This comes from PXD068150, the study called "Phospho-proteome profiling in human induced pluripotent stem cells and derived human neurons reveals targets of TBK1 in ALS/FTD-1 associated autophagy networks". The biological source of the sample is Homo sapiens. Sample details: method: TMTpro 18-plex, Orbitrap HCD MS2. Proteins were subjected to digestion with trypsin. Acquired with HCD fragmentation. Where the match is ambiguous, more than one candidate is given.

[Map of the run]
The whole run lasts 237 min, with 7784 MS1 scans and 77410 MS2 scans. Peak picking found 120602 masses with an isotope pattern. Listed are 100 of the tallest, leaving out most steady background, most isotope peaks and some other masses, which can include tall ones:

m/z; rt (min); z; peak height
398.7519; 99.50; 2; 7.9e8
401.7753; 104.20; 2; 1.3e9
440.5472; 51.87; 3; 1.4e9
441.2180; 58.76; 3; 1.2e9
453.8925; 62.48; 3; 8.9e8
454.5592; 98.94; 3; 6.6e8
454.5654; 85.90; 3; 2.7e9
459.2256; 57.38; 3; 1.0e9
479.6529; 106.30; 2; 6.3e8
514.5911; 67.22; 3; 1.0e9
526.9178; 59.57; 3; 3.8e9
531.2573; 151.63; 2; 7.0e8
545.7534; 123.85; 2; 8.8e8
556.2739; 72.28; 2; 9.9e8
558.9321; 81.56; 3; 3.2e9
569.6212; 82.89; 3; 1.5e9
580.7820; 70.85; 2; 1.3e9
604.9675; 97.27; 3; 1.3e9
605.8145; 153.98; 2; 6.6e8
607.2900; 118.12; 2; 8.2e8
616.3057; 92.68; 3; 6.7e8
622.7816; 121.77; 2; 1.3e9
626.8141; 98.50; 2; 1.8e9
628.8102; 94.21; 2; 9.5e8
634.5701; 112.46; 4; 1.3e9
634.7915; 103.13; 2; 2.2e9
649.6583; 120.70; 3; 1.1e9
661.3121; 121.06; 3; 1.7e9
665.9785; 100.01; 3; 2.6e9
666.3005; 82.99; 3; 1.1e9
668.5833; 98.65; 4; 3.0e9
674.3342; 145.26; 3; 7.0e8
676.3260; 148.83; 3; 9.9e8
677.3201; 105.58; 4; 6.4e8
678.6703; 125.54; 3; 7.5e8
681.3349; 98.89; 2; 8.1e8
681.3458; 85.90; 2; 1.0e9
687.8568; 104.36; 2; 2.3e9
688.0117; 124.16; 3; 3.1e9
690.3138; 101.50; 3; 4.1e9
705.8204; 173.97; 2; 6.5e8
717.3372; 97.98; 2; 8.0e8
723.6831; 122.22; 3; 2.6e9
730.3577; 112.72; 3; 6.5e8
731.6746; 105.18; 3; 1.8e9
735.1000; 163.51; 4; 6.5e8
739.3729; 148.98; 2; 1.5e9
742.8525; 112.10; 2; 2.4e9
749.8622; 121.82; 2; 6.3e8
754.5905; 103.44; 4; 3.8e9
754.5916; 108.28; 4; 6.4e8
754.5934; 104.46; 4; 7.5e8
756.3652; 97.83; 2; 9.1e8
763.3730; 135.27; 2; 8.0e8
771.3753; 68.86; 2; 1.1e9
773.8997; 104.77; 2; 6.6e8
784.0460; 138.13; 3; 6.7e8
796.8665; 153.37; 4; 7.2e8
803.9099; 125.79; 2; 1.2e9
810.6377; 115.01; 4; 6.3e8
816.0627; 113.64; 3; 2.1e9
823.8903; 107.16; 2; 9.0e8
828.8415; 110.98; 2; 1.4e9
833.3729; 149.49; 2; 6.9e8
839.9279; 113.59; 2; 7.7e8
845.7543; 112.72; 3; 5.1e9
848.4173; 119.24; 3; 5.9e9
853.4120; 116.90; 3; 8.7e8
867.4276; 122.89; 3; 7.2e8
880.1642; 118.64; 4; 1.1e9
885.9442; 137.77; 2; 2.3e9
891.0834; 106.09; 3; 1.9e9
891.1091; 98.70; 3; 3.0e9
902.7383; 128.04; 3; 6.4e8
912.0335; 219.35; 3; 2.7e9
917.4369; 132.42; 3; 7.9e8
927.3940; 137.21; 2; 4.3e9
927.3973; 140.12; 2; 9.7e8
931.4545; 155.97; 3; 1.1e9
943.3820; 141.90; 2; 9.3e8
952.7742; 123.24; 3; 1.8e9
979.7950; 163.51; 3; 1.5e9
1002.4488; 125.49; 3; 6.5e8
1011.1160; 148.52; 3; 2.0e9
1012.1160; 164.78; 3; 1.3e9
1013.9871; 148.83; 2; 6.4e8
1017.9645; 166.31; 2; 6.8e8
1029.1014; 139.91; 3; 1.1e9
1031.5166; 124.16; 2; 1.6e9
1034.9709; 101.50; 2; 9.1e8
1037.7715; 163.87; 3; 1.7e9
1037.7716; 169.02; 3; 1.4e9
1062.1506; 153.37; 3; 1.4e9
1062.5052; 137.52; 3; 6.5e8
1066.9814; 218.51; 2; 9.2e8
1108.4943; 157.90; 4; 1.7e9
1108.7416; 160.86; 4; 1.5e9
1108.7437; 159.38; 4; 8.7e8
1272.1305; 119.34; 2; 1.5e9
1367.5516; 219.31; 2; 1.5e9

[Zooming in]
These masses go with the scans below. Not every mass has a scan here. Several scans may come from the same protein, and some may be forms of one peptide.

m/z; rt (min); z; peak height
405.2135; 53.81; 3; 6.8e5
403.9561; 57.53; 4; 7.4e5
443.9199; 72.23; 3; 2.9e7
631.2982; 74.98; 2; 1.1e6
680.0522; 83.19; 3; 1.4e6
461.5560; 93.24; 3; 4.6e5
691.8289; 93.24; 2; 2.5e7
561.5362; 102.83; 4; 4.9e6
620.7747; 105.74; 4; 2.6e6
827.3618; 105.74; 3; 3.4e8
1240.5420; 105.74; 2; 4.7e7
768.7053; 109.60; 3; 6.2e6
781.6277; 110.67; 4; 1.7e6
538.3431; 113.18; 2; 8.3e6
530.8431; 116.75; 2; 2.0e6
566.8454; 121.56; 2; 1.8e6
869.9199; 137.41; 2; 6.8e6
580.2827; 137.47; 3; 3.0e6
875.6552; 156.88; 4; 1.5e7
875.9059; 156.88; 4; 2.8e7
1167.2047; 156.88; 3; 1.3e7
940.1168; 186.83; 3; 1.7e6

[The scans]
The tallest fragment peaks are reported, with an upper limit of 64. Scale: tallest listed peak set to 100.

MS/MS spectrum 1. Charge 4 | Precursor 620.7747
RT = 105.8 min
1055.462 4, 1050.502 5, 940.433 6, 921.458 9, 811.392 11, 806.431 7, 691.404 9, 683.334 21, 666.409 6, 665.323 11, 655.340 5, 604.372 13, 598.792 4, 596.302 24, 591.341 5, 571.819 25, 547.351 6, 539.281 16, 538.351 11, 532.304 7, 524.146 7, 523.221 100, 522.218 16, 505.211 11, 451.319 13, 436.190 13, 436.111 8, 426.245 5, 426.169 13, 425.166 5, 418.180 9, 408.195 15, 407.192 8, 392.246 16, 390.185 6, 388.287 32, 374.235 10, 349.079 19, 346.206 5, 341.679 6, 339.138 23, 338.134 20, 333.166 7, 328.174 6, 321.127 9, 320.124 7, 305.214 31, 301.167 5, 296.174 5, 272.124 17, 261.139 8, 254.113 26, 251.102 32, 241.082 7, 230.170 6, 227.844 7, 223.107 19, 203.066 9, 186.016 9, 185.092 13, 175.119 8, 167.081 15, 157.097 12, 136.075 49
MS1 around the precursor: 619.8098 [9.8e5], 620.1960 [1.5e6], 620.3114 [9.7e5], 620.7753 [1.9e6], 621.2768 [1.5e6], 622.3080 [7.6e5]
Peptide call: [TMTpro]-SM[Oxidation]GSQEDDSGNK[TMTpro]PSSYS[Phospho]
Assignment confidence: good, 90%
Other possibilities: [TMTpro]-SM[Oxidation]GSQEDDSGNK[TMTpro]PSS[Phospho]YS (speculative, 5%)
The fragments leave the site open.
From: COP9 signalosome complex subunit 3 (COPS3, Q9UNS2)
Annotation (best match): imm. Y at 136.075, y1 at 186.016, y2-H3PO4 at 251.102, internal PSS-H2O at 254.113, internal PSS at 272.124, intact tag at 305.214, y3-H3PO4 at 338.134, y2 at 349.079, b1 at 392.246, y4-H3PO4 at 425.166, y3 at 436.111, y5-H3PO4 at 522.218, b3-CH4SO at 532.304, b2 at 539.281, b3 at 596.302, internal GNK[TMTpro] at 604.372, a4 at 655.340, b4-H2O at 665.323, b4 at 683.334, internal SGNK[TMTpro] at 691.404, b5 at 811.392, b6 at 940.433, b7 at 1055.462

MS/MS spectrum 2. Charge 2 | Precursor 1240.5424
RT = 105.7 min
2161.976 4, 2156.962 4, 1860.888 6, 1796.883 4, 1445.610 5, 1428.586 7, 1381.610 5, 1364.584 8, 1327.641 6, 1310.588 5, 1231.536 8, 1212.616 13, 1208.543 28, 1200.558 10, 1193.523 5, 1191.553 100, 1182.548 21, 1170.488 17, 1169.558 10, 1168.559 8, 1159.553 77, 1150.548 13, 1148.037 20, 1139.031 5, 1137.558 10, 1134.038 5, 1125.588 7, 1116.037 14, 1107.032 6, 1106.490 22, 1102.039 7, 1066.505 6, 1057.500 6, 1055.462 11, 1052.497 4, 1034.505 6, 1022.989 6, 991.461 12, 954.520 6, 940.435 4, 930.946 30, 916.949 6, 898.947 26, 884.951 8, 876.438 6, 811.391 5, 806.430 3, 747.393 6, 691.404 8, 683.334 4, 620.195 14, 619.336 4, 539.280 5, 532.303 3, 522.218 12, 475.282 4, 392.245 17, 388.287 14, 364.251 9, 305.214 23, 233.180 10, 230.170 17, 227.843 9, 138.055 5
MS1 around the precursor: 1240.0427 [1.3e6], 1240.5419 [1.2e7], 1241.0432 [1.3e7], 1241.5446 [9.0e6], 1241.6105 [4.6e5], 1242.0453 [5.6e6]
Same neutral mass as scan 1, in a different charge state and at about the same time. A modification may sit on another residue here, which would move the fragments between the two sites. The peaks in common include that scan's b1, b2, b4, b5, b6 and b7.
Peptide call: [TMTpro]-SM[Oxidation]GSQEDDSGNK[TMTpro]PSS[Phospho]YS
Assignment confidence: fair, 80%
Other possibilities: [TMTpro]-SM[Oxidation]GSQEDDSGNK[TMTpro]PSSYS[Phospho] (speculative, 10%); [TMTpro]-SM[Oxidation]GSQEDDSGNK[TMTpro]PS[Phospho]SYS (speculative, 10%)
The fragments leave the site open.
From: COP9 signalosome complex subunit 3 (COPS3, Q9UNS2)
Annotation (best match): intact tag at 305.214, a1 at 364.251, b1 at 392.245, b2-CH4SO at 475.282, y5-H3PO4 at 522.218, b3-CH4SO at 532.303, b2 at 539.280, b4-CH4SO at 619.336, y5 at 620.195, b4 at 683.334, internal SGNK[TMTpro] at 691.404, b5-CH4SO at 747.393, b5 at 811.391, b6-CH4SO at 876.438, b12 2+ at 930.946, b6 at 940.435, y6-H3PO4 at 954.520, b7-CH4SO at 991.461, b14 2+ at 1022.989, y6 at 1052.497, b7 at 1055.462, b15-H3PO4 2+ at 1057.500, b15 2+ at 1106.490, y8-H3PO4 at 1125.588, b16-H3PO4 2+ at 1139.031, b8 at 1170.488, p-H3PO4 2+ at 1191.553, b9-CH4SO at 1193.523, p-CH4SO 2+ at 1208.543, y9-H3PO4 at 1212.616, p-H2O 2+ at 1231.536, y9 at 1310.588, y10-H3PO4 at 1327.641, b11-CH4SO at 1364.584, b11 at 1428.586, b12-CH4SO at 1796.883, b12 at 1860.888

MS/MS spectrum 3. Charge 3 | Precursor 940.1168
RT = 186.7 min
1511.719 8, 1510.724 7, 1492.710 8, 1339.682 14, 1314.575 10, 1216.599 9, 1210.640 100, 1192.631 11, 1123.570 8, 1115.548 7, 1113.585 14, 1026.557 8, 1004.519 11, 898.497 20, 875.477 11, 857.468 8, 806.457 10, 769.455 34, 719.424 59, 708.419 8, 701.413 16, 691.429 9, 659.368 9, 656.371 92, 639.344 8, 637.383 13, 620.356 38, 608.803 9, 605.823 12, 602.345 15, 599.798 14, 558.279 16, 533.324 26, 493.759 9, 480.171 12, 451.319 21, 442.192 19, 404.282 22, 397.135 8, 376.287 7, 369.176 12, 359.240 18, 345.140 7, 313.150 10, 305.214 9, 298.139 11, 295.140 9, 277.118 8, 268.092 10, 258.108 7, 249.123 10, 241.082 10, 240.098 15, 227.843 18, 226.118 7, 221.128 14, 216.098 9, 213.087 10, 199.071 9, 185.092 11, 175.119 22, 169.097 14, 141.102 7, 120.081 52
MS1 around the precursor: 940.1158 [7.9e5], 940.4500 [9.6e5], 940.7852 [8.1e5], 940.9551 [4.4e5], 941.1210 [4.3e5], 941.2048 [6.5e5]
Peptide call: [TMTpro]-VESVSS[Phospho]EETFEPSQELPAEALR
Assignment confidence: good, 95%
From: Glycogenin-2 (GYG2, O15488)
Annotation: imm. F at 120.081, internal PA-CO at 141.102, internal PA at 169.097, y1 at 175.119, internal PS at 185.092, internal SQ at 216.098, internal TF-CO at 221.128, internal QE-H2O at 240.098, internal TF at 249.123, internal QE at 258.108, internal FE at 277.118, internal PSQ-H2O at 295.140, internal PAE at 298.139, intact tag at 305.214, internal PSQ at 313.150, internal SQE at 345.140, y3 at 359.240, internal PAEA at 369.176, a1 at 376.287, b1 at 404.282, internal EPSQ at 442.192, b2 at 533.324, b3-H2O at 602.345, y11 2+ at 605.823, b3 at 620.356, y6-NH3 at 639.344, y6 at 656.371, a4 at 691.429, b4-H2O at 701.413, b4 at 719.424, y7 at 769.455, b5 at 806.457, b6-H3PO4 at 875.477, y8 at 898.497, b7-H3PO4 at 1004.519, y9 at 1026.557, y10 at 1113.585, y11-H2O at 1192.631, y11 at 1210.640, b9-H2O at 1314.575, y12 at 1339.682, b11-H3PO4 at 1510.724, b11-H3PO4 iso1 at 1511.719

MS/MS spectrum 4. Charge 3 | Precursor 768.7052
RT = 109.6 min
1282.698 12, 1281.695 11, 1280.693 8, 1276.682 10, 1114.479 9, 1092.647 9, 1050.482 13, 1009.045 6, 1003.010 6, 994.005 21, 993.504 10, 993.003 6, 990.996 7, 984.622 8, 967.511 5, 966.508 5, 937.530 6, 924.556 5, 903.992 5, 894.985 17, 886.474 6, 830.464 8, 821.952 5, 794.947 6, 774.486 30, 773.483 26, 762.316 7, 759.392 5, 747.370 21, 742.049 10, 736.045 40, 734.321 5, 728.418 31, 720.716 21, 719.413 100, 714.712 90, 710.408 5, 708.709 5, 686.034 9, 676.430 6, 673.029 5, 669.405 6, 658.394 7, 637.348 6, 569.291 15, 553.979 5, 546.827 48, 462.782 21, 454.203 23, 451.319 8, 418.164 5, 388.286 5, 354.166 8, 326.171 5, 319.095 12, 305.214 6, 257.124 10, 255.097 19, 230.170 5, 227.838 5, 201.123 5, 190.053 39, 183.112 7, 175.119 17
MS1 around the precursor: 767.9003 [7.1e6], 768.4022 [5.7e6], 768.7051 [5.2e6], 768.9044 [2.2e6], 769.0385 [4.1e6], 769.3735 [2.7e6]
Peptide call: [Acetyl]-M[Oxidation]EVEAAEARS[Phospho]PAPGYK[TMTpro]R
Assignment confidence: firm, 99%
From: Zinc finger protein 668 (ZNF668, Q96K58)
Annotation: y1 at 175.119, b1 at 190.053, b2-CH4SO at 255.097, intact tag at 305.214, b2 at 319.095, b3-CH4SO at 354.166, b3 at 418.164, y5 2+ at 462.782, y7 2+ at 546.827, p-H3PO4 3+ at 736.045, p-CH4SO 3+ at 747.370, y12-H3PO4 2+ at 794.947, y13-H3PO4 2+ at 830.464, y14-H3PO4 2+ at 894.985, y5 at 924.556, y15 2+ at 993.504, y15 2+ iso1 at 994.005, y16-H3PO4 2+ at 1009.045, y7 at 1092.647, b10-H3PO4 at 1114.479

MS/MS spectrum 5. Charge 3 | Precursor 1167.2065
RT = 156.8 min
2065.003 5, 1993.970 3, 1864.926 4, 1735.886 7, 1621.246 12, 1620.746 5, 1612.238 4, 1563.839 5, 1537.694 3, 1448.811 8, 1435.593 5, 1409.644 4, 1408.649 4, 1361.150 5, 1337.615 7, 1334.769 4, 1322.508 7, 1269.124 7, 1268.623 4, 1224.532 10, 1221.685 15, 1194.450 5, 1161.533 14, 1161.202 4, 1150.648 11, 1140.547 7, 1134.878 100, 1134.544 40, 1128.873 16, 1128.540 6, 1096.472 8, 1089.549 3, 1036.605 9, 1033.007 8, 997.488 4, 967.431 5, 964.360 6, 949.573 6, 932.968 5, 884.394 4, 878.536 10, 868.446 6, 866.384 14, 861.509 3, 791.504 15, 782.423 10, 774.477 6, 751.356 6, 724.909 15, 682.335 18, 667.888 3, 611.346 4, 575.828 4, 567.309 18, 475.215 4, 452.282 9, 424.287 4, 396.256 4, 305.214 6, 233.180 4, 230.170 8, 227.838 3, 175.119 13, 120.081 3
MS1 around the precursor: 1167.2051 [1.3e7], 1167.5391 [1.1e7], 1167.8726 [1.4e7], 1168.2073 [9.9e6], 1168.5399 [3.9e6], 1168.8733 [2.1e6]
Peptide call: [TMTpro]-FDDS[Phospho]DTEQIAEEGDDNLANSASPSK[TMTpro]R
Assignment confidence: good, 95%
From: 1-phosphatidylinositol 3-phosphate 5-kinase (PIKFYVE, Q9Y2I7)
Annotation: imm. F at 120.081, y1 at 175.119, intact tag at 305.214, y4 2+ at 396.256, a1 at 424.287, b1 at 452.282, b2 at 567.309, y8 2+ at 575.828, y9 2+ at 611.346, y10 2+ at 667.888, b3 at 682.335, y11 2+ at 724.909, b4-H3PO4 at 751.356, y4-NH3 at 774.477, y12 2+ at 782.423, y4 at 791.504, y5-NH3 at 861.509, b5-H3PO4 at 866.384, y14 2+ at 868.446, y5 at 878.536, y15 2+ at 932.968, y6 at 949.573, b5 at 964.360, b6-H3PO4 at 967.431, y16 2+ at 997.488, y17 2+ at 1033.007, y7 at 1036.605, y18 2+ at 1089.549, b7-H3PO4 at 1096.472, p-H3PO4 3+ at 1134.544, p-H3PO4 3+ iso1 at 1134.878, y8 at 1150.648, p-H2O 3+ at 1161.202, p-NH3 3+ at 1161.533, b7 at 1194.450, y9 at 1221.685, b8-H3PO4 at 1224.532, y21 2+ at 1268.623, y21 2+ iso1 at 1269.124, b8 at 1322.508, y10 at 1334.769, b9-H3PO4 at 1337.615, b10-H3PO4 at 1408.649, y23 2+ at 1409.644, b9 at 1435.593, y11 at 1448.811, b11-H3PO4 at 1537.694, y12 at 1563.839, y14 at 1735.886, y15 at 1864.926, y16 at 1993.970, y17 at 2065.003

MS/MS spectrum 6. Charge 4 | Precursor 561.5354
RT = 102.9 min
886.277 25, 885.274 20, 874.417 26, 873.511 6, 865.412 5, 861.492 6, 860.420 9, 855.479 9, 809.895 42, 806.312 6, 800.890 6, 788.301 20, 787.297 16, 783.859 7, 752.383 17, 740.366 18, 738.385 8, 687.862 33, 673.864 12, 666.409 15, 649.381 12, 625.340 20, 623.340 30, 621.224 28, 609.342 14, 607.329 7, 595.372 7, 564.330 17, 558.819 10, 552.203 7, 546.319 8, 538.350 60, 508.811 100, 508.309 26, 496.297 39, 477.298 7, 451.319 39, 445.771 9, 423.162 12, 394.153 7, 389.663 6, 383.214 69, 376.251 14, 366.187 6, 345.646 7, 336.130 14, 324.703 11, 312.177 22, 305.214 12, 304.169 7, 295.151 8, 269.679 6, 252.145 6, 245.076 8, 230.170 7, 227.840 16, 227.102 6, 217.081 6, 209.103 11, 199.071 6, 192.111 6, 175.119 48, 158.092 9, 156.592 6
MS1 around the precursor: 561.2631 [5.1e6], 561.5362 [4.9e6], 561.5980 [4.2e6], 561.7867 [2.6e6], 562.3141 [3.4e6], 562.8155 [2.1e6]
Peptide call: [TMTpro]-ATSLGRPEEEEDELAHR
Assignment confidence: firm, 99%
From: Oxygen-dependent coproporphyrinogen-III oxidase, mitochondrial (CPOX, P36551)
Annotation: y2 2+ at 156.592, y1-NH3 at 158.092, y1 at 175.119, y3 2+ at 192.111, internal AH at 209.103, internal ED-CO at 217.081, internal PE at 227.102, internal ED at 245.076, y2-NH3 at 295.151, y5-H2O 2+ at 304.169, intact tag at 305.214, y2 at 312.177, y3-NH3 at 366.187, b1 at 376.251, y3 at 383.214, b6 2+ at 445.771, b2 at 477.298, y4 at 496.297, b3-H2O at 546.319, b8 2+ at 558.819, b3 at 564.330, y5-H2O at 607.329, b9 2+ at 623.340, y5 at 625.340, b10 2+ at 687.862, y6 at 740.366, b11 2+ at 752.383, y13 2+ at 783.859, b12-H2O 2+ at 800.890, b12 2+ at 809.895, b13-H2O 2+ at 865.412, b6-NH3 at 873.511, b13 2+ at 874.417

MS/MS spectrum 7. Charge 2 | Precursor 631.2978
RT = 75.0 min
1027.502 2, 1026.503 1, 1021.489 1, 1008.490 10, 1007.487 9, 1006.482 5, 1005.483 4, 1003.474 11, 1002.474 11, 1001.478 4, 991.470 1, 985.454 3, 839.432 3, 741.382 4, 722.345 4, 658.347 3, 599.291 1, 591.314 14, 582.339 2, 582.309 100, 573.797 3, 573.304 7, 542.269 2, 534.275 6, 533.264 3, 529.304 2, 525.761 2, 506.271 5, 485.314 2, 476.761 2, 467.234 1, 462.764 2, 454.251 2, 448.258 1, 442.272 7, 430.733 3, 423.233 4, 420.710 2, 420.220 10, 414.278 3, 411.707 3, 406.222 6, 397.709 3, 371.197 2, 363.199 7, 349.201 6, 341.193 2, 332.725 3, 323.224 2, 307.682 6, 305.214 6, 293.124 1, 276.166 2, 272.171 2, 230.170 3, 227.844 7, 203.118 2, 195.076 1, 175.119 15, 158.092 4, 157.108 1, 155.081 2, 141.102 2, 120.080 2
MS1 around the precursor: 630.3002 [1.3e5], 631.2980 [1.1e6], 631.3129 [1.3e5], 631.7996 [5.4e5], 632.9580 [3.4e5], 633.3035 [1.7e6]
Peptide call: [TMTpro]-HSET[Phospho]FTR
Assignment confidence: fair, 80%
From: COP9 signalosome complex subunit 3 (COPS3, Q9UNS2), if the peptide is right
Annotation: imm. F at 120.080, y1-H2O at 157.108, y1-NH3 at 158.092, y1 at 175.119, y2 at 276.166, intact tag at 305.214, b4-H3PO4 2+ at 371.197, a1 at 414.278, y3 at 423.233, b1 at 442.272, y4-H3PO4 at 506.271, b2 at 529.304, p-H3PO4 2+ at 582.309, b3 at 658.347, y6-H3PO4 at 722.345, b4-H3PO4 at 741.382

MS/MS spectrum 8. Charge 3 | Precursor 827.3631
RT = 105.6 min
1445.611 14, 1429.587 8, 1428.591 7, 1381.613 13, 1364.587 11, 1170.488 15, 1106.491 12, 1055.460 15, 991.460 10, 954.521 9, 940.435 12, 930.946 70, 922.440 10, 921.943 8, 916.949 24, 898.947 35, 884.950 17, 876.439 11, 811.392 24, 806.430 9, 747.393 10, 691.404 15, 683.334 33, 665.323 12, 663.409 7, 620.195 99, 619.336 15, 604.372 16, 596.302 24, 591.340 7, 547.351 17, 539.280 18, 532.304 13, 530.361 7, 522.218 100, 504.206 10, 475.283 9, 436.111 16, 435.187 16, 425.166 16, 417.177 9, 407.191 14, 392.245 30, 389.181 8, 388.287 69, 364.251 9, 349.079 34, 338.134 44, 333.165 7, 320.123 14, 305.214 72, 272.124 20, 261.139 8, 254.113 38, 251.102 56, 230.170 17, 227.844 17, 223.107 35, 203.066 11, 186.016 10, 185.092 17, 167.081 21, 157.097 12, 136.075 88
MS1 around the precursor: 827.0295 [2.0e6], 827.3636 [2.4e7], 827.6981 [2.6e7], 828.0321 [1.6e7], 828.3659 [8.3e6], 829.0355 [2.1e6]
Same neutral mass as scan 1, in a different charge state and at about the same time. Recurring here: that scan's b3, b4, b5, b6, b7, y1, y2 and y3.
Peptide call: [TMTpro]-SM[Oxidation]GSQEDDSGNK[TMTpro]PSSYS[Phospho]
Assignment confidence: fair, 65%
Other possibilities: [TMTpro]-SM[Oxidation]GSQEDDSGNK[TMTpro]PSS[Phospho]YS (speculative, 30%)
The fragments leave the site open.
From: COP9 signalosome complex subunit 3 (COPS3, Q9UNS2)
Annotation (best match): imm. Y at 136.075, internal PS-CO at 157.097, internal PS-H2O at 167.081, internal PS at 185.092, y1 at 186.016, internal DS at 203.066, y2-H3PO4 at 251.102, internal PSS-H2O at 254.113, internal PSS at 272.124, intact tag at 305.214, y3-H3PO4 at 338.134, y2 at 349.079, a1 at 364.251, b1 at 392.245, y4-H3PO4 at 425.166, internal PSSY at 435.187, y3 at 436.111, b2-CH4SO at 475.283, y5-H3PO4 at 522.218, internal K[TMTpro]P at 530.361, b3-CH4SO at 532.304, b2 at 539.280, internal NK[TMTpro] at 547.351, b3 at 596.302, internal GNK[TMTpro] at 604.372, b4-CH4SO at 619.336, y5 at 620.195, b4-H2O at 665.323, b4 at 683.334, internal SGNK[TMTpro] at 691.404, b5-CH4SO at 747.393, b5 at 811.392, b6-CH4SO at 876.439, b12-H2O 2+ at 921.943, b12-H2O 2+ iso1 at 922.440, b12 2+ at 930.946, b6 at 940.435, y6-H3PO4 at 954.521, b7-CH4SO at 991.460, b7 at 1055.460, b8-CH4SO at 1106.491, b8 at 1170.488, b11-CH4SO at 1364.587, b11 at 1428.591, b11 iso1 at 1429.587

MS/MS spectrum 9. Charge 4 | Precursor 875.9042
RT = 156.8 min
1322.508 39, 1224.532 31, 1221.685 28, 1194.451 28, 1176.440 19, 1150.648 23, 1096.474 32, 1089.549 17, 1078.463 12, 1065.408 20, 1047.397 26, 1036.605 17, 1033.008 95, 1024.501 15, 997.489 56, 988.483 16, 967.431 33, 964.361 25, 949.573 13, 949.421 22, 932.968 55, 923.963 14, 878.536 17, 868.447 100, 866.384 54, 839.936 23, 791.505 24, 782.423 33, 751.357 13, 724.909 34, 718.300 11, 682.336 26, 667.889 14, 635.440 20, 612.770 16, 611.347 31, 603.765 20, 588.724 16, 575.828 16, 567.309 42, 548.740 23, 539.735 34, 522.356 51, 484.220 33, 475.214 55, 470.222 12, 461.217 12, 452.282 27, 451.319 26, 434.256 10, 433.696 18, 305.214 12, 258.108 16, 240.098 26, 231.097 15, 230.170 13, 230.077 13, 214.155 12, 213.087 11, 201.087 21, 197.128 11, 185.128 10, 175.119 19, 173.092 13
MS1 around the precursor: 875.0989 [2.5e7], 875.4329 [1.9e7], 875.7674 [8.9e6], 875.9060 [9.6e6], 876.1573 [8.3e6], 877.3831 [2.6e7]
Peptide call: [TMTpro]-FDDS[Phospho]DTEQIAEEGDDNLANSASPSK[TMTpro]R as its M+1 isotope
Assignment confidence: firm, 99%
From: 1-phosphatidylinositol 3-phosphate 5-kinase (PIKFYVE, Q9Y2I7)
Annotation: internal AE-CO at 173.092, y1 at 175.119, internal IA at 185.128, internal AE at 201.087, internal TE-H2O at 213.087, internal DN at 230.077, internal TE at 231.097, internal EQ-H2O at 240.098, internal EQ at 258.108, intact tag at 305.214, b1 at 452.282, b2 at 567.309, y8 2+ at 575.828, y9 2+ at 611.347, y10 2+ at 667.889, b3 at 682.336, y11 2+ at 724.909, b4-H3PO4 at 751.357, y12 2+ at 782.423, y4 at 791.505, y13 2+ at 839.936, b5-H3PO4 at 866.384, y14 2+ at 868.447, y5 at 878.536, y15-H2O 2+ at 923.963, y15 2+ at 932.968, y6 at 949.573, b5 at 964.361, b6-H3PO4 at 967.431, y16-H2O 2+ at 988.483, y16 2+ at 997.489, y17-NH3 2+ at 1024.501, y17 2+ at 1033.008, y7 at 1036.605, b6-H2O at 1047.397, b6 at 1065.408, y18 2+ at 1089.549, b7-H3PO4 at 1096.474, y8 at 1150.648, b7-H2O at 1176.440, b7 at 1194.451, y9 at 1221.685, b8-H3PO4 at 1224.532, b8 at 1322.508

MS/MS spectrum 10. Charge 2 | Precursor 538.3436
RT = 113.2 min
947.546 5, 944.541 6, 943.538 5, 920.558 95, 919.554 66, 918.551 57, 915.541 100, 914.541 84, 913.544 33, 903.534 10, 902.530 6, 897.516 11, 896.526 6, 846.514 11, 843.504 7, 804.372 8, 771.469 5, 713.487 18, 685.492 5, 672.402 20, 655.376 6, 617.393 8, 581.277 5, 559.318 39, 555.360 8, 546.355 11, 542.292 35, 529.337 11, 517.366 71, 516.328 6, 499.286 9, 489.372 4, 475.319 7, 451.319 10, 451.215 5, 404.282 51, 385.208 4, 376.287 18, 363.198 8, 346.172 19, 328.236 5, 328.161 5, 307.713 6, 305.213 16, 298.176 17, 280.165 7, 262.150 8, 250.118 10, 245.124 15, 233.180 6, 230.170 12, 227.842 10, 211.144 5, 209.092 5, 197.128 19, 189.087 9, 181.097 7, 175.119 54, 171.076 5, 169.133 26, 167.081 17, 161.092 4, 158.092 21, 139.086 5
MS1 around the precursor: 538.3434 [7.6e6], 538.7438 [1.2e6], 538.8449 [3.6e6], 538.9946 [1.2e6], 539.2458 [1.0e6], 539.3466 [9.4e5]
Peptide call: [TMTpro]-VIPVTSR
Assignment confidence: firm, 99%
From: DNA-directed RNA polymerase II subunit RPB3 (POLR2C, P19387)
Annotation: y1-NH3 at 158.092, y1 at 175.119, y2-NH3 at 245.124, y2 at 262.150, y5 2+ at 280.165, internal PVT at 298.176, intact tag at 305.213, y3-NH3 at 346.172, y3 at 363.198, a1 at 376.287, internal PVTS at 385.208, b1 at 404.282, a2 at 489.372, b2 at 517.366, p-H2O 2+ at 529.337, y5-NH3 at 542.292, y5 at 559.318, y6-NH3 at 655.376, y6 at 672.402, a4 at 685.492, b4 at 713.487

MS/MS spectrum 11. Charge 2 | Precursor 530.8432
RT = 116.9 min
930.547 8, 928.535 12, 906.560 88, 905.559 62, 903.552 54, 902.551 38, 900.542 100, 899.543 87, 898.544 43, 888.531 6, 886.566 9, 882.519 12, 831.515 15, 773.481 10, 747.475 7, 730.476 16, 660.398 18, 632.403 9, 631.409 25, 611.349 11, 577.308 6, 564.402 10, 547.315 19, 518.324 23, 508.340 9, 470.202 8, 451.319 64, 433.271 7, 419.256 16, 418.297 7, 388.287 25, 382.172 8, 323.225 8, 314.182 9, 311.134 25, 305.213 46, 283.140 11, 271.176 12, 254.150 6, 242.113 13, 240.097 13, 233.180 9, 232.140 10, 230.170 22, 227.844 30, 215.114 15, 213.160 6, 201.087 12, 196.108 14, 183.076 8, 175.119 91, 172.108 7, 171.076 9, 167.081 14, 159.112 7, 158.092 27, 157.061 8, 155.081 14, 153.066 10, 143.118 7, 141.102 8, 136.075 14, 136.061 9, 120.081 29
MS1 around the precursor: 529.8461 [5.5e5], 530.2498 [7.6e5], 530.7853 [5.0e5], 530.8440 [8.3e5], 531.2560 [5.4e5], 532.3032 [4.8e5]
Peptide call: [TMTpro]-NVLVVGR
Assignment confidence: firm, 99%
From: SH3 domain-binding protein 4 (SH3BP4, Q9P0V3)
Annotation: y1-NH3 at 158.092, y1 at 175.119, y2-NH3 at 215.114, y2 at 232.140, intact tag at 305.213, y3-NH3 at 314.182, b1 at 419.256, b2 at 518.324, b3 at 631.409, b4 at 730.476, b6 at 886.566

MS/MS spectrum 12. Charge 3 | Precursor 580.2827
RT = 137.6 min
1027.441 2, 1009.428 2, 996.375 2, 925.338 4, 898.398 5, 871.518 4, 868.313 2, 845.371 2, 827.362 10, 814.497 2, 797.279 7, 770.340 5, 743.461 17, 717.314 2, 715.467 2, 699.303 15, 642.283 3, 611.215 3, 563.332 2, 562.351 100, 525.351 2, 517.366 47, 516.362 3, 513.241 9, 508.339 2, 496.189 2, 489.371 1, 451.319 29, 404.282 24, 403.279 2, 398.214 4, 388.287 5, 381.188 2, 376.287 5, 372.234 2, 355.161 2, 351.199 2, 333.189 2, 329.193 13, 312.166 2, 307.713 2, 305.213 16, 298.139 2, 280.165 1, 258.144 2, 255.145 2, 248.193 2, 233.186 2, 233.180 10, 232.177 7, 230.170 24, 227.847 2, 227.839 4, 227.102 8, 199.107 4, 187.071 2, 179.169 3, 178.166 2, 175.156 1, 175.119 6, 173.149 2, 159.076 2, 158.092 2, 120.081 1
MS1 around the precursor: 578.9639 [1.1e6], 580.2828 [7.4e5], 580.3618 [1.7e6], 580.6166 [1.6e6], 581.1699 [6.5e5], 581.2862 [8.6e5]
Peptide call: [TMTpro]-VLPEAGAGEDS[Phospho]PGR
Assignment confidence: firm, 99%
From: THAP domain-containing protein 3 (THAP3, Q8WTV1)
Annotation: y1-NH3 at 158.092, internal GE-CO at 159.076, y1 at 175.119, internal GE at 187.071, internal PE-CO at 199.107, internal PE at 227.102, internal PEA at 298.139, intact tag at 305.213, y3-NH3 at 312.166, y3 at 329.193, internal PEAG at 355.161, a1 at 376.287, y4-H3PO4 at 398.214, b1 at 404.282, a2 at 489.371, y4 at 496.189, y5-H3PO4 at 513.241, b2 at 517.366, y5 at 611.215, y6-H3PO4 at 642.283, y7-H3PO4 at 699.303, a4 at 715.467, b4 at 743.461, y8-H3PO4 at 770.340, y7 at 797.279, b5 at 814.497, y9-H3PO4 at 827.362, y8 at 868.313, b6 at 871.518, y10-H3PO4 at 898.398, y9 at 925.338, y10 at 996.375, y11-H3PO4 at 1027.441

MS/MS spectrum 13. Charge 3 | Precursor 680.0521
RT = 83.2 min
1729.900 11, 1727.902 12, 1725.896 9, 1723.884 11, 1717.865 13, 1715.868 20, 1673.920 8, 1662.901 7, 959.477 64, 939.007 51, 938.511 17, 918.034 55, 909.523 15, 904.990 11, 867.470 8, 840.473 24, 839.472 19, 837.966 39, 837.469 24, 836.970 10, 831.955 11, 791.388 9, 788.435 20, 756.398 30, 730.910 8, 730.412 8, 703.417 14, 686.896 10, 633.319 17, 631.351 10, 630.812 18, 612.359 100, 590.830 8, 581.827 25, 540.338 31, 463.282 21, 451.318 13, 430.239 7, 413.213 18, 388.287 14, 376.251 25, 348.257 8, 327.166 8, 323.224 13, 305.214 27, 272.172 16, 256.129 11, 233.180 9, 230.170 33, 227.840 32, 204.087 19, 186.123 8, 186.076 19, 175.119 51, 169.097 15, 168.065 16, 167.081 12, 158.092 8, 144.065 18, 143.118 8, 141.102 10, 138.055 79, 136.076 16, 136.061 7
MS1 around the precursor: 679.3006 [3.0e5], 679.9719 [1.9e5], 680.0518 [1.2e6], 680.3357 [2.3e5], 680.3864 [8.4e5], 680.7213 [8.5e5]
Peptide call: none found

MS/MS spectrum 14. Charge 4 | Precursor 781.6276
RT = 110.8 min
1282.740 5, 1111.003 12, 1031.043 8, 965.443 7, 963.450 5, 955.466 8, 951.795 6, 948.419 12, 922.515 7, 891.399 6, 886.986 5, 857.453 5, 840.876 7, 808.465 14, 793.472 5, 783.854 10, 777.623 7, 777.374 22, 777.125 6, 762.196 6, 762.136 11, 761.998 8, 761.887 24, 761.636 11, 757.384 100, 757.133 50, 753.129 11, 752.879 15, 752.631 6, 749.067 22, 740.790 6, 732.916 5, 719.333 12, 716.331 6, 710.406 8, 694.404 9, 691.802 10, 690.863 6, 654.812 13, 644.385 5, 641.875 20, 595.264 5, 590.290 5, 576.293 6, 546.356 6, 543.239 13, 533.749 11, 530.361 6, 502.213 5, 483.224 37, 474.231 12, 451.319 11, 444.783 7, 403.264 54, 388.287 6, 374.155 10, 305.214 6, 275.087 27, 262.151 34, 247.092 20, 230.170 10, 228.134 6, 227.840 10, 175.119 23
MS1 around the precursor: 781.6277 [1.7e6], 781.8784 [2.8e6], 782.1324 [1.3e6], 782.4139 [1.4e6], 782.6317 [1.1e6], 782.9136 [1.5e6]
Peptide call: [TMTpro]-RDC[Carbamidomethyl]NDTLEEENTNLET[Phospho]PTK[TMTpro]R
Assignment confidence: firm, 98%
From: tRNA pseudouridine(38/39) synthase (PUS3, Q9BZE2)
Annotation: y1 at 175.119, intact tag at 305.214, y4 2+ at 403.264, y5-H3PO4 2+ at 444.783, b5 2+ at 483.224, b6 2+ at 533.749, b7 2+ at 590.290, b8 2+ at 654.812, b9 2+ at 719.333, p-H3PO4 4+ at 757.133, p-H3PO4 4+ iso1 at 757.384, p-H2O 4+ at 777.125, p-NH3 4+ at 777.374, p-NH3 4+ iso1 at 777.623, b10 2+ at 783.854, b11 2+ at 840.876, b12 2+ at 891.399, b13 2+ at 948.419, b5 at 965.443, y15-H3PO4 2+ at 1031.043, b16-H3PO4 2+ at 1111.003

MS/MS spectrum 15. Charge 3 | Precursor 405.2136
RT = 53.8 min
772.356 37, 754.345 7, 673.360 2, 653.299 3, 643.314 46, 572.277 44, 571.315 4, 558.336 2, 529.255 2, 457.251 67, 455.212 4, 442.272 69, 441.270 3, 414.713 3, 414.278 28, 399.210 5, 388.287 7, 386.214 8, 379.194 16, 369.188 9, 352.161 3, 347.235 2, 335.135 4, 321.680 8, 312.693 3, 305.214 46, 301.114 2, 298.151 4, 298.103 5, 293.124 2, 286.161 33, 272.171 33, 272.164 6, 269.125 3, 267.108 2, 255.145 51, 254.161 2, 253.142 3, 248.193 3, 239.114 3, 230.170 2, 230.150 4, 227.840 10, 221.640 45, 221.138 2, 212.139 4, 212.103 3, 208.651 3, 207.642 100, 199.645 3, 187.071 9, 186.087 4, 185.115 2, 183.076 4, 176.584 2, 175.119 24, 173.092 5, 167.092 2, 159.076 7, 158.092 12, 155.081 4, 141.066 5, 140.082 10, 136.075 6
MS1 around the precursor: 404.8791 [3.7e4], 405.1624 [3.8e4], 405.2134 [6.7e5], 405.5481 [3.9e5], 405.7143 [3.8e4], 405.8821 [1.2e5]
Peptide call: [TMTpro]-HEADANPR
Assignment confidence: firm, 99%
From: MAGUK p55 subfamily member 7 (MPP7, Q5T2T1)
Annotation: y1-NH3 at 158.092, internal AD-CO at 159.076, y1 at 175.119, internal AN at 186.087, internal AD at 187.071, internal NP at 212.103, b1 2+ at 221.640, y2-H2O at 254.161, y2-NH3 at 255.145, y2 at 272.171, b2 2+ at 286.161, internal DAN at 301.114, intact tag at 305.214, b3 2+ at 321.680, y3-NH3 at 369.188, b4 2+ at 379.194, y3 at 386.214, p-H2O 3+ at 399.210, a1 at 414.278, b5 2+ at 414.713, b1 at 442.272, y4 at 457.251, b2 at 571.315, y5 at 572.277, y6 at 643.314, y7-H2O at 754.345, y7 at 772.356

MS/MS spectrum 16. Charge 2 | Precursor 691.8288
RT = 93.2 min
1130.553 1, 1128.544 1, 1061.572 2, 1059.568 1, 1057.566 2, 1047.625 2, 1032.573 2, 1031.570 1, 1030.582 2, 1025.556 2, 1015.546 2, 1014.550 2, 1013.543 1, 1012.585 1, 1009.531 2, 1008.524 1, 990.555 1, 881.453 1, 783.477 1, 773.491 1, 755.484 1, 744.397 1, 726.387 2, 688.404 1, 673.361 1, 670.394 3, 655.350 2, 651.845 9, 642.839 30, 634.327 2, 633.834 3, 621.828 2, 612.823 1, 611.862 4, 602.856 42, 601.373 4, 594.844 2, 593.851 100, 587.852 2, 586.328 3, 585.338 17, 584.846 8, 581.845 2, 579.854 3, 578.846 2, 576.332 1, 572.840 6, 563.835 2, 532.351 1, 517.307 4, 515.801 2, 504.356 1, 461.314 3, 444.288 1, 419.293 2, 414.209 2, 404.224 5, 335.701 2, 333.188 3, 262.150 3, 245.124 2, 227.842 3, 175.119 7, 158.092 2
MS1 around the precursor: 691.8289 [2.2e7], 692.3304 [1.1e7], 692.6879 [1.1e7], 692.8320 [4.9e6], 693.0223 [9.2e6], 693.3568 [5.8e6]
Peptide call: [TMTpro]-RAS[Phospho]S[Phospho]IAASR
Assignment confidence: firm, 99%
From: Tetratricopeptide repeat protein 7A (TTC7A, Q9ULT0)
Annotation: y1-NH3 at 158.092, y1 at 175.119, y2-NH3 at 245.124, y2 at 262.150, y3 at 333.188, y4 at 404.224, b1 at 461.314, a2 at 504.356, y5 at 517.307, b2 at 532.351, y6-H3PO4 at 586.328, b3-H3PO4 at 601.373, p-H3PO4 2+ at 642.839, b5-H3PO4 at 881.453

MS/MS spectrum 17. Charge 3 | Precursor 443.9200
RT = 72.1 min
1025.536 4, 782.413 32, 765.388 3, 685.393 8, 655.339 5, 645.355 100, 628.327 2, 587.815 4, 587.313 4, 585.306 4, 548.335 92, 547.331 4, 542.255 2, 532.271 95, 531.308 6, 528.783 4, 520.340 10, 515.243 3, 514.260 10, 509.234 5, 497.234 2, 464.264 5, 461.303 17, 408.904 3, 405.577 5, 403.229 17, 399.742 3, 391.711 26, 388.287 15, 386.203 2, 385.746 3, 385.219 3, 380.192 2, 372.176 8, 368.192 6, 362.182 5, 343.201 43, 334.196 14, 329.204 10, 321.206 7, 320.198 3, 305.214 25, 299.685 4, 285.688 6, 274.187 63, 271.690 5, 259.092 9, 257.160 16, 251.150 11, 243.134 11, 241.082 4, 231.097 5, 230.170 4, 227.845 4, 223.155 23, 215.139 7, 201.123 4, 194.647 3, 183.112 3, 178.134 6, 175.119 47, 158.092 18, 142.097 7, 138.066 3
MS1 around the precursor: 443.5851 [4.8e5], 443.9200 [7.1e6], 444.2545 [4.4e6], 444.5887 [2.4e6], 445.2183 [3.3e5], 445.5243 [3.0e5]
Peptide call: DK[TMTpro]HIEEVR
Assignment confidence: firm, 99%
From: Stathmin (STMN1, P16949)
Annotation: y1-NH3 at 158.092, y1 at 175.119, internal IE-CO at 215.139, internal HI-CO at 223.155, internal EE-CO at 231.097, internal EE-H2O at 241.082, internal IE at 243.134, internal HI at 251.150, y2-NH3 at 257.160, internal EE at 259.092, y2 at 274.187, intact tag at 305.214, b3-H2O 2+ at 334.196, b3 2+ at 343.201, internal HIE-H2O at 362.182, internal IEE at 372.176, internal HIE at 380.192, y3-H2O at 385.219, y3-NH3 at 386.203, y6 2+ at 391.711, b4 2+ at 399.742, y3 at 403.229, y7 3+ at 405.577, b5 2+ at 464.264, internal HIEE at 509.234, y4-H2O at 514.260, y4-NH3 at 515.243, a2 at 520.340, b6 2+ at 528.783, b2-NH3 at 531.308, y4 at 532.271, b2 at 548.335, y5-NH3 at 628.327, y5 at 645.355, b3 at 685.393, y6-NH3 at 765.388, y6 at 782.413

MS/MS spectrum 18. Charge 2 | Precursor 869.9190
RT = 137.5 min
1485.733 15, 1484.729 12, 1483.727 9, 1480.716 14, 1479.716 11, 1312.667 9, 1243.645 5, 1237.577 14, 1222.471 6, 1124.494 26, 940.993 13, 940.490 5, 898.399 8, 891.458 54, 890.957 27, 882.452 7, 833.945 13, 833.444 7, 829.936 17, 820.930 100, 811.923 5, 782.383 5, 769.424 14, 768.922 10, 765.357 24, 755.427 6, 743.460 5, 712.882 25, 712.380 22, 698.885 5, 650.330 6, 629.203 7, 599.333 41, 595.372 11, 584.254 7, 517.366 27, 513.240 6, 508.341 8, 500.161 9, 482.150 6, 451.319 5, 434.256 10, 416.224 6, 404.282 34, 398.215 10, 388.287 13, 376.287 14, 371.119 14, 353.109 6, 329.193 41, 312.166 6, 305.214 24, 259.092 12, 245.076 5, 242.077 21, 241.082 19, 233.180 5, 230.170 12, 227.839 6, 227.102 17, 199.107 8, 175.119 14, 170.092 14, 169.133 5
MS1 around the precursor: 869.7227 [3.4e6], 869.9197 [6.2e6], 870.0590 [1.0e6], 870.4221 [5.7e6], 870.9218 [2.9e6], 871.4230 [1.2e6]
Same neutral mass as scan 12, in a different charge state and at about the same time. The peaks in common include that scan's b1, b2, b4, y1 and y3.
Peptide call: [TMTpro]-VLPEAGAGEDS[Phospho]PGR
Assignment confidence: firm, 99%
From: THAP domain-containing protein 3 (THAP3, Q8WTV1)
Annotation: y1 at 175.119, intact tag at 305.214, y3-NH3 at 312.166, y3 at 329.193, a1 at 376.287, y4-H3PO4 at 398.215, b1 at 404.282, y5-H3PO4 at 513.240, b2 at 517.366, b4 at 743.460, p-H3PO4 2+ at 820.930, y10-H3PO4 at 898.399, y12-H3PO4 at 1124.494, y12 at 1222.471, y13-H3PO4 at 1237.577, b10 at 1243.645, b11-H3PO4 at 1312.667

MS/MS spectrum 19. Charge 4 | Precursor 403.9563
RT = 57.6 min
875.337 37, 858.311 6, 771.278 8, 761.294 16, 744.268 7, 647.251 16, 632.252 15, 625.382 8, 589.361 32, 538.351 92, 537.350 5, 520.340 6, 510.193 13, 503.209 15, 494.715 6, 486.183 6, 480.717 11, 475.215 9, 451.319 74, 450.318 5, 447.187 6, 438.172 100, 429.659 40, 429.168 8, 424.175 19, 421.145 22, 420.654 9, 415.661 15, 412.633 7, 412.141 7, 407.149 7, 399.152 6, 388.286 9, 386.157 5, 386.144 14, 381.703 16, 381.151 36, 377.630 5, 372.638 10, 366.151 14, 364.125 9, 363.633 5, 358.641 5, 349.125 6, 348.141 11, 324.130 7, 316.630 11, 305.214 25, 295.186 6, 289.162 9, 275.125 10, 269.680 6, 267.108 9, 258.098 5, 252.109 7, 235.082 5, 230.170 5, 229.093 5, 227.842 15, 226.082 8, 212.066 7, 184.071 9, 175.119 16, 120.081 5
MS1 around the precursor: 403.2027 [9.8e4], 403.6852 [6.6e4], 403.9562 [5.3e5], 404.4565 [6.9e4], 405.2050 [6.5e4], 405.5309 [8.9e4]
Peptide call: NNHHEENISSK[TMTpro]
Assignment confidence: firm, 99%
From: Spectrin alpha chain, non-erythrocytic 1 (SPTAN1, Q13813)
Annotation: b2-NH3 at 212.066, b2 at 229.093, b4 2+ at 252.109, internal HE at 267.108, y2 2+ at 269.680, internal HH at 275.125, intact tag at 305.214, b5 2+ at 316.630, b3-H2O at 348.141, b3-NH3 at 349.125, b3 at 366.151, b6-NH3 2+ at 372.638, b6 2+ at 381.151, b7-H2O 2+ at 429.168, b7-NH3 2+ at 429.659, b7 2+ at 438.172, y1 at 451.319, a4 at 475.215, b4-NH3 at 486.183, b8 2+ at 494.715, b4 at 503.209, internal HEEN at 510.193, y2-H2O at 520.340, y2 at 538.351, y3 at 625.382, b5 at 632.252, b6-NH3 at 744.268, b6 at 761.294, b7-NH3 at 858.311, b7 at 875.337

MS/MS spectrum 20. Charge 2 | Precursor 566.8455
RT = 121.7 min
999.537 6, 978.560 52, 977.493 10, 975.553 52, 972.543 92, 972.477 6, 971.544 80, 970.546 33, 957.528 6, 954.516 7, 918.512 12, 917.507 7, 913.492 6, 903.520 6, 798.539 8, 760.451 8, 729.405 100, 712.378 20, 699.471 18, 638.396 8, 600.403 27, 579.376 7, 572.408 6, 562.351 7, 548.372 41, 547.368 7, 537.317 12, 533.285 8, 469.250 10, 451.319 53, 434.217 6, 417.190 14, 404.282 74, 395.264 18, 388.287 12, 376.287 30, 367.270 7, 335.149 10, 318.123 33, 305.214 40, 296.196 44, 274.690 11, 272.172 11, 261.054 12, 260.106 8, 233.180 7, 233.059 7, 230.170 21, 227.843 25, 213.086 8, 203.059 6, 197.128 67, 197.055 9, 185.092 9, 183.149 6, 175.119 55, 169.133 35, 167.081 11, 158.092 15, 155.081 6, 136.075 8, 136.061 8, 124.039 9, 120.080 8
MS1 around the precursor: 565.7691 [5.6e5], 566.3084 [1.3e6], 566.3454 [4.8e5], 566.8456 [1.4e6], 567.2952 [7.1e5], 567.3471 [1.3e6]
Peptide call: [TMTpro]-VPVVVC[Carbamidomethyl]R
Assignment confidence: firm, 99%
From: Terminal uridylyltransferase 7 (TUT7, Q5VYS8) (or a close relative)
Annotation: y1-NH3 at 158.092, y1 at 175.119, internal PVV at 296.196, intact tag at 305.214, y2-NH3 at 318.123, y2 at 335.149, a1 at 376.287, internal PVVV at 395.264, b1 at 404.282, y3-NH3 at 417.190, y3 at 434.217, y4 at 533.285, a3 at 572.408, b3 at 600.403, b4 at 699.471, y6-NH3 at 712.378, y6 at 729.405, b5 at 798.539

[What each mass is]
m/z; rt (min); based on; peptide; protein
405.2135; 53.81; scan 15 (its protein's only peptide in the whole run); [TMTpro]-HEADANPR; MPP7 (rests on one peptide)
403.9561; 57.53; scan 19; NNHHEENISSK[TMTpro]; SPTAN1
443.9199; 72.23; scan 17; DK[TMTpro]HIEEVR; STMN1
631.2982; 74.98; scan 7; [TMTpro]-HSET[Phospho]FTR (uncertain); COPS3, if the peptide is right
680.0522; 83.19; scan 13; unassigned; -
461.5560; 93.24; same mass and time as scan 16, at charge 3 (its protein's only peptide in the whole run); [TMTpro]-RAS[Phospho]S[Phospho]IAASR; TTC7A (rests on one peptide)
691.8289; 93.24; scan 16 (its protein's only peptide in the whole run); [TMTpro]-RAS[Phospho]S[Phospho]IAASR; TTC7A (rests on one peptide)
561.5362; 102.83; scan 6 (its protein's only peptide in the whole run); [TMTpro]-ATSLGRPEEEEDELAHR; CPOX (rests on one peptide)
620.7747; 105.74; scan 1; [TMTpro]-SM[Oxidation]GSQEDDSGNK[TMTpro]PSSYS[Phospho] (site uncertain); COPS3
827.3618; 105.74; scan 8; [TMTpro]-SM[Oxidation]GSQEDDSGNK[TMTpro]PSSYS[Phospho] (site uncertain); COPS3
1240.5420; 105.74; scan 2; [TMTpro]-SM[Oxidation]GSQEDDSGNK[TMTpro]PSS[Phospho]YS (site uncertain); COPS3
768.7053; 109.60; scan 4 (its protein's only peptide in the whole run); [Acetyl]-M[Oxidation]EVEAAEARS[Phospho]PAPGYK[TMTpro]R; ZNF668 (rests on one peptide)
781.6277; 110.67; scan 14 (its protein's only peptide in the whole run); [TMTpro]-RDC[Carbamidomethyl]NDTLEEENTNLET[Phospho]PTK[TMTpro]R; PUS3 (rests on one peptide)
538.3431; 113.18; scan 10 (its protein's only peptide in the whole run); [TMTpro]-VIPVTSR; POLR2C (rests on one peptide)
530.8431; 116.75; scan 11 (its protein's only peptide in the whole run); [TMTpro]-NVLVVGR; SH3BP4 (rests on one peptide)
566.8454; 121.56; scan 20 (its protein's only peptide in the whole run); [TMTpro]-VPVVVC[Carbamidomethyl]R; TUT7 (or a close relative) (rests on one peptide)
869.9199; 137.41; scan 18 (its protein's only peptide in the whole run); [TMTpro]-VLPEAGAGEDS[Phospho]PGR; THAP3 (rests on one peptide)
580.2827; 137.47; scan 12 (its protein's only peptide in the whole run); [TMTpro]-VLPEAGAGEDS[Phospho]PGR; THAP3 (rests on one peptide)
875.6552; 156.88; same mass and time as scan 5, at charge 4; [TMTpro]-FDDS[Phospho]DTEQIAEEGDDNLANSASPSK[TMTpro]R; PIKFYVE
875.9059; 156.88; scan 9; [TMTpro]-FDDS[Phospho]DTEQIAEEGDDNLANSASPSK[TMTpro]R as its M+1 isotope; PIKFYVE
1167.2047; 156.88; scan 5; [TMTpro]-FDDS[Phospho]DTEQIAEEGDDNLANSASPSK[TMTpro]R; PIKFYVE
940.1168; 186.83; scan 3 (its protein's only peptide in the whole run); [TMTpro]-VESVSS[Phospho]EETFEPSQELPAEALR; GYG2 (rests on one peptide)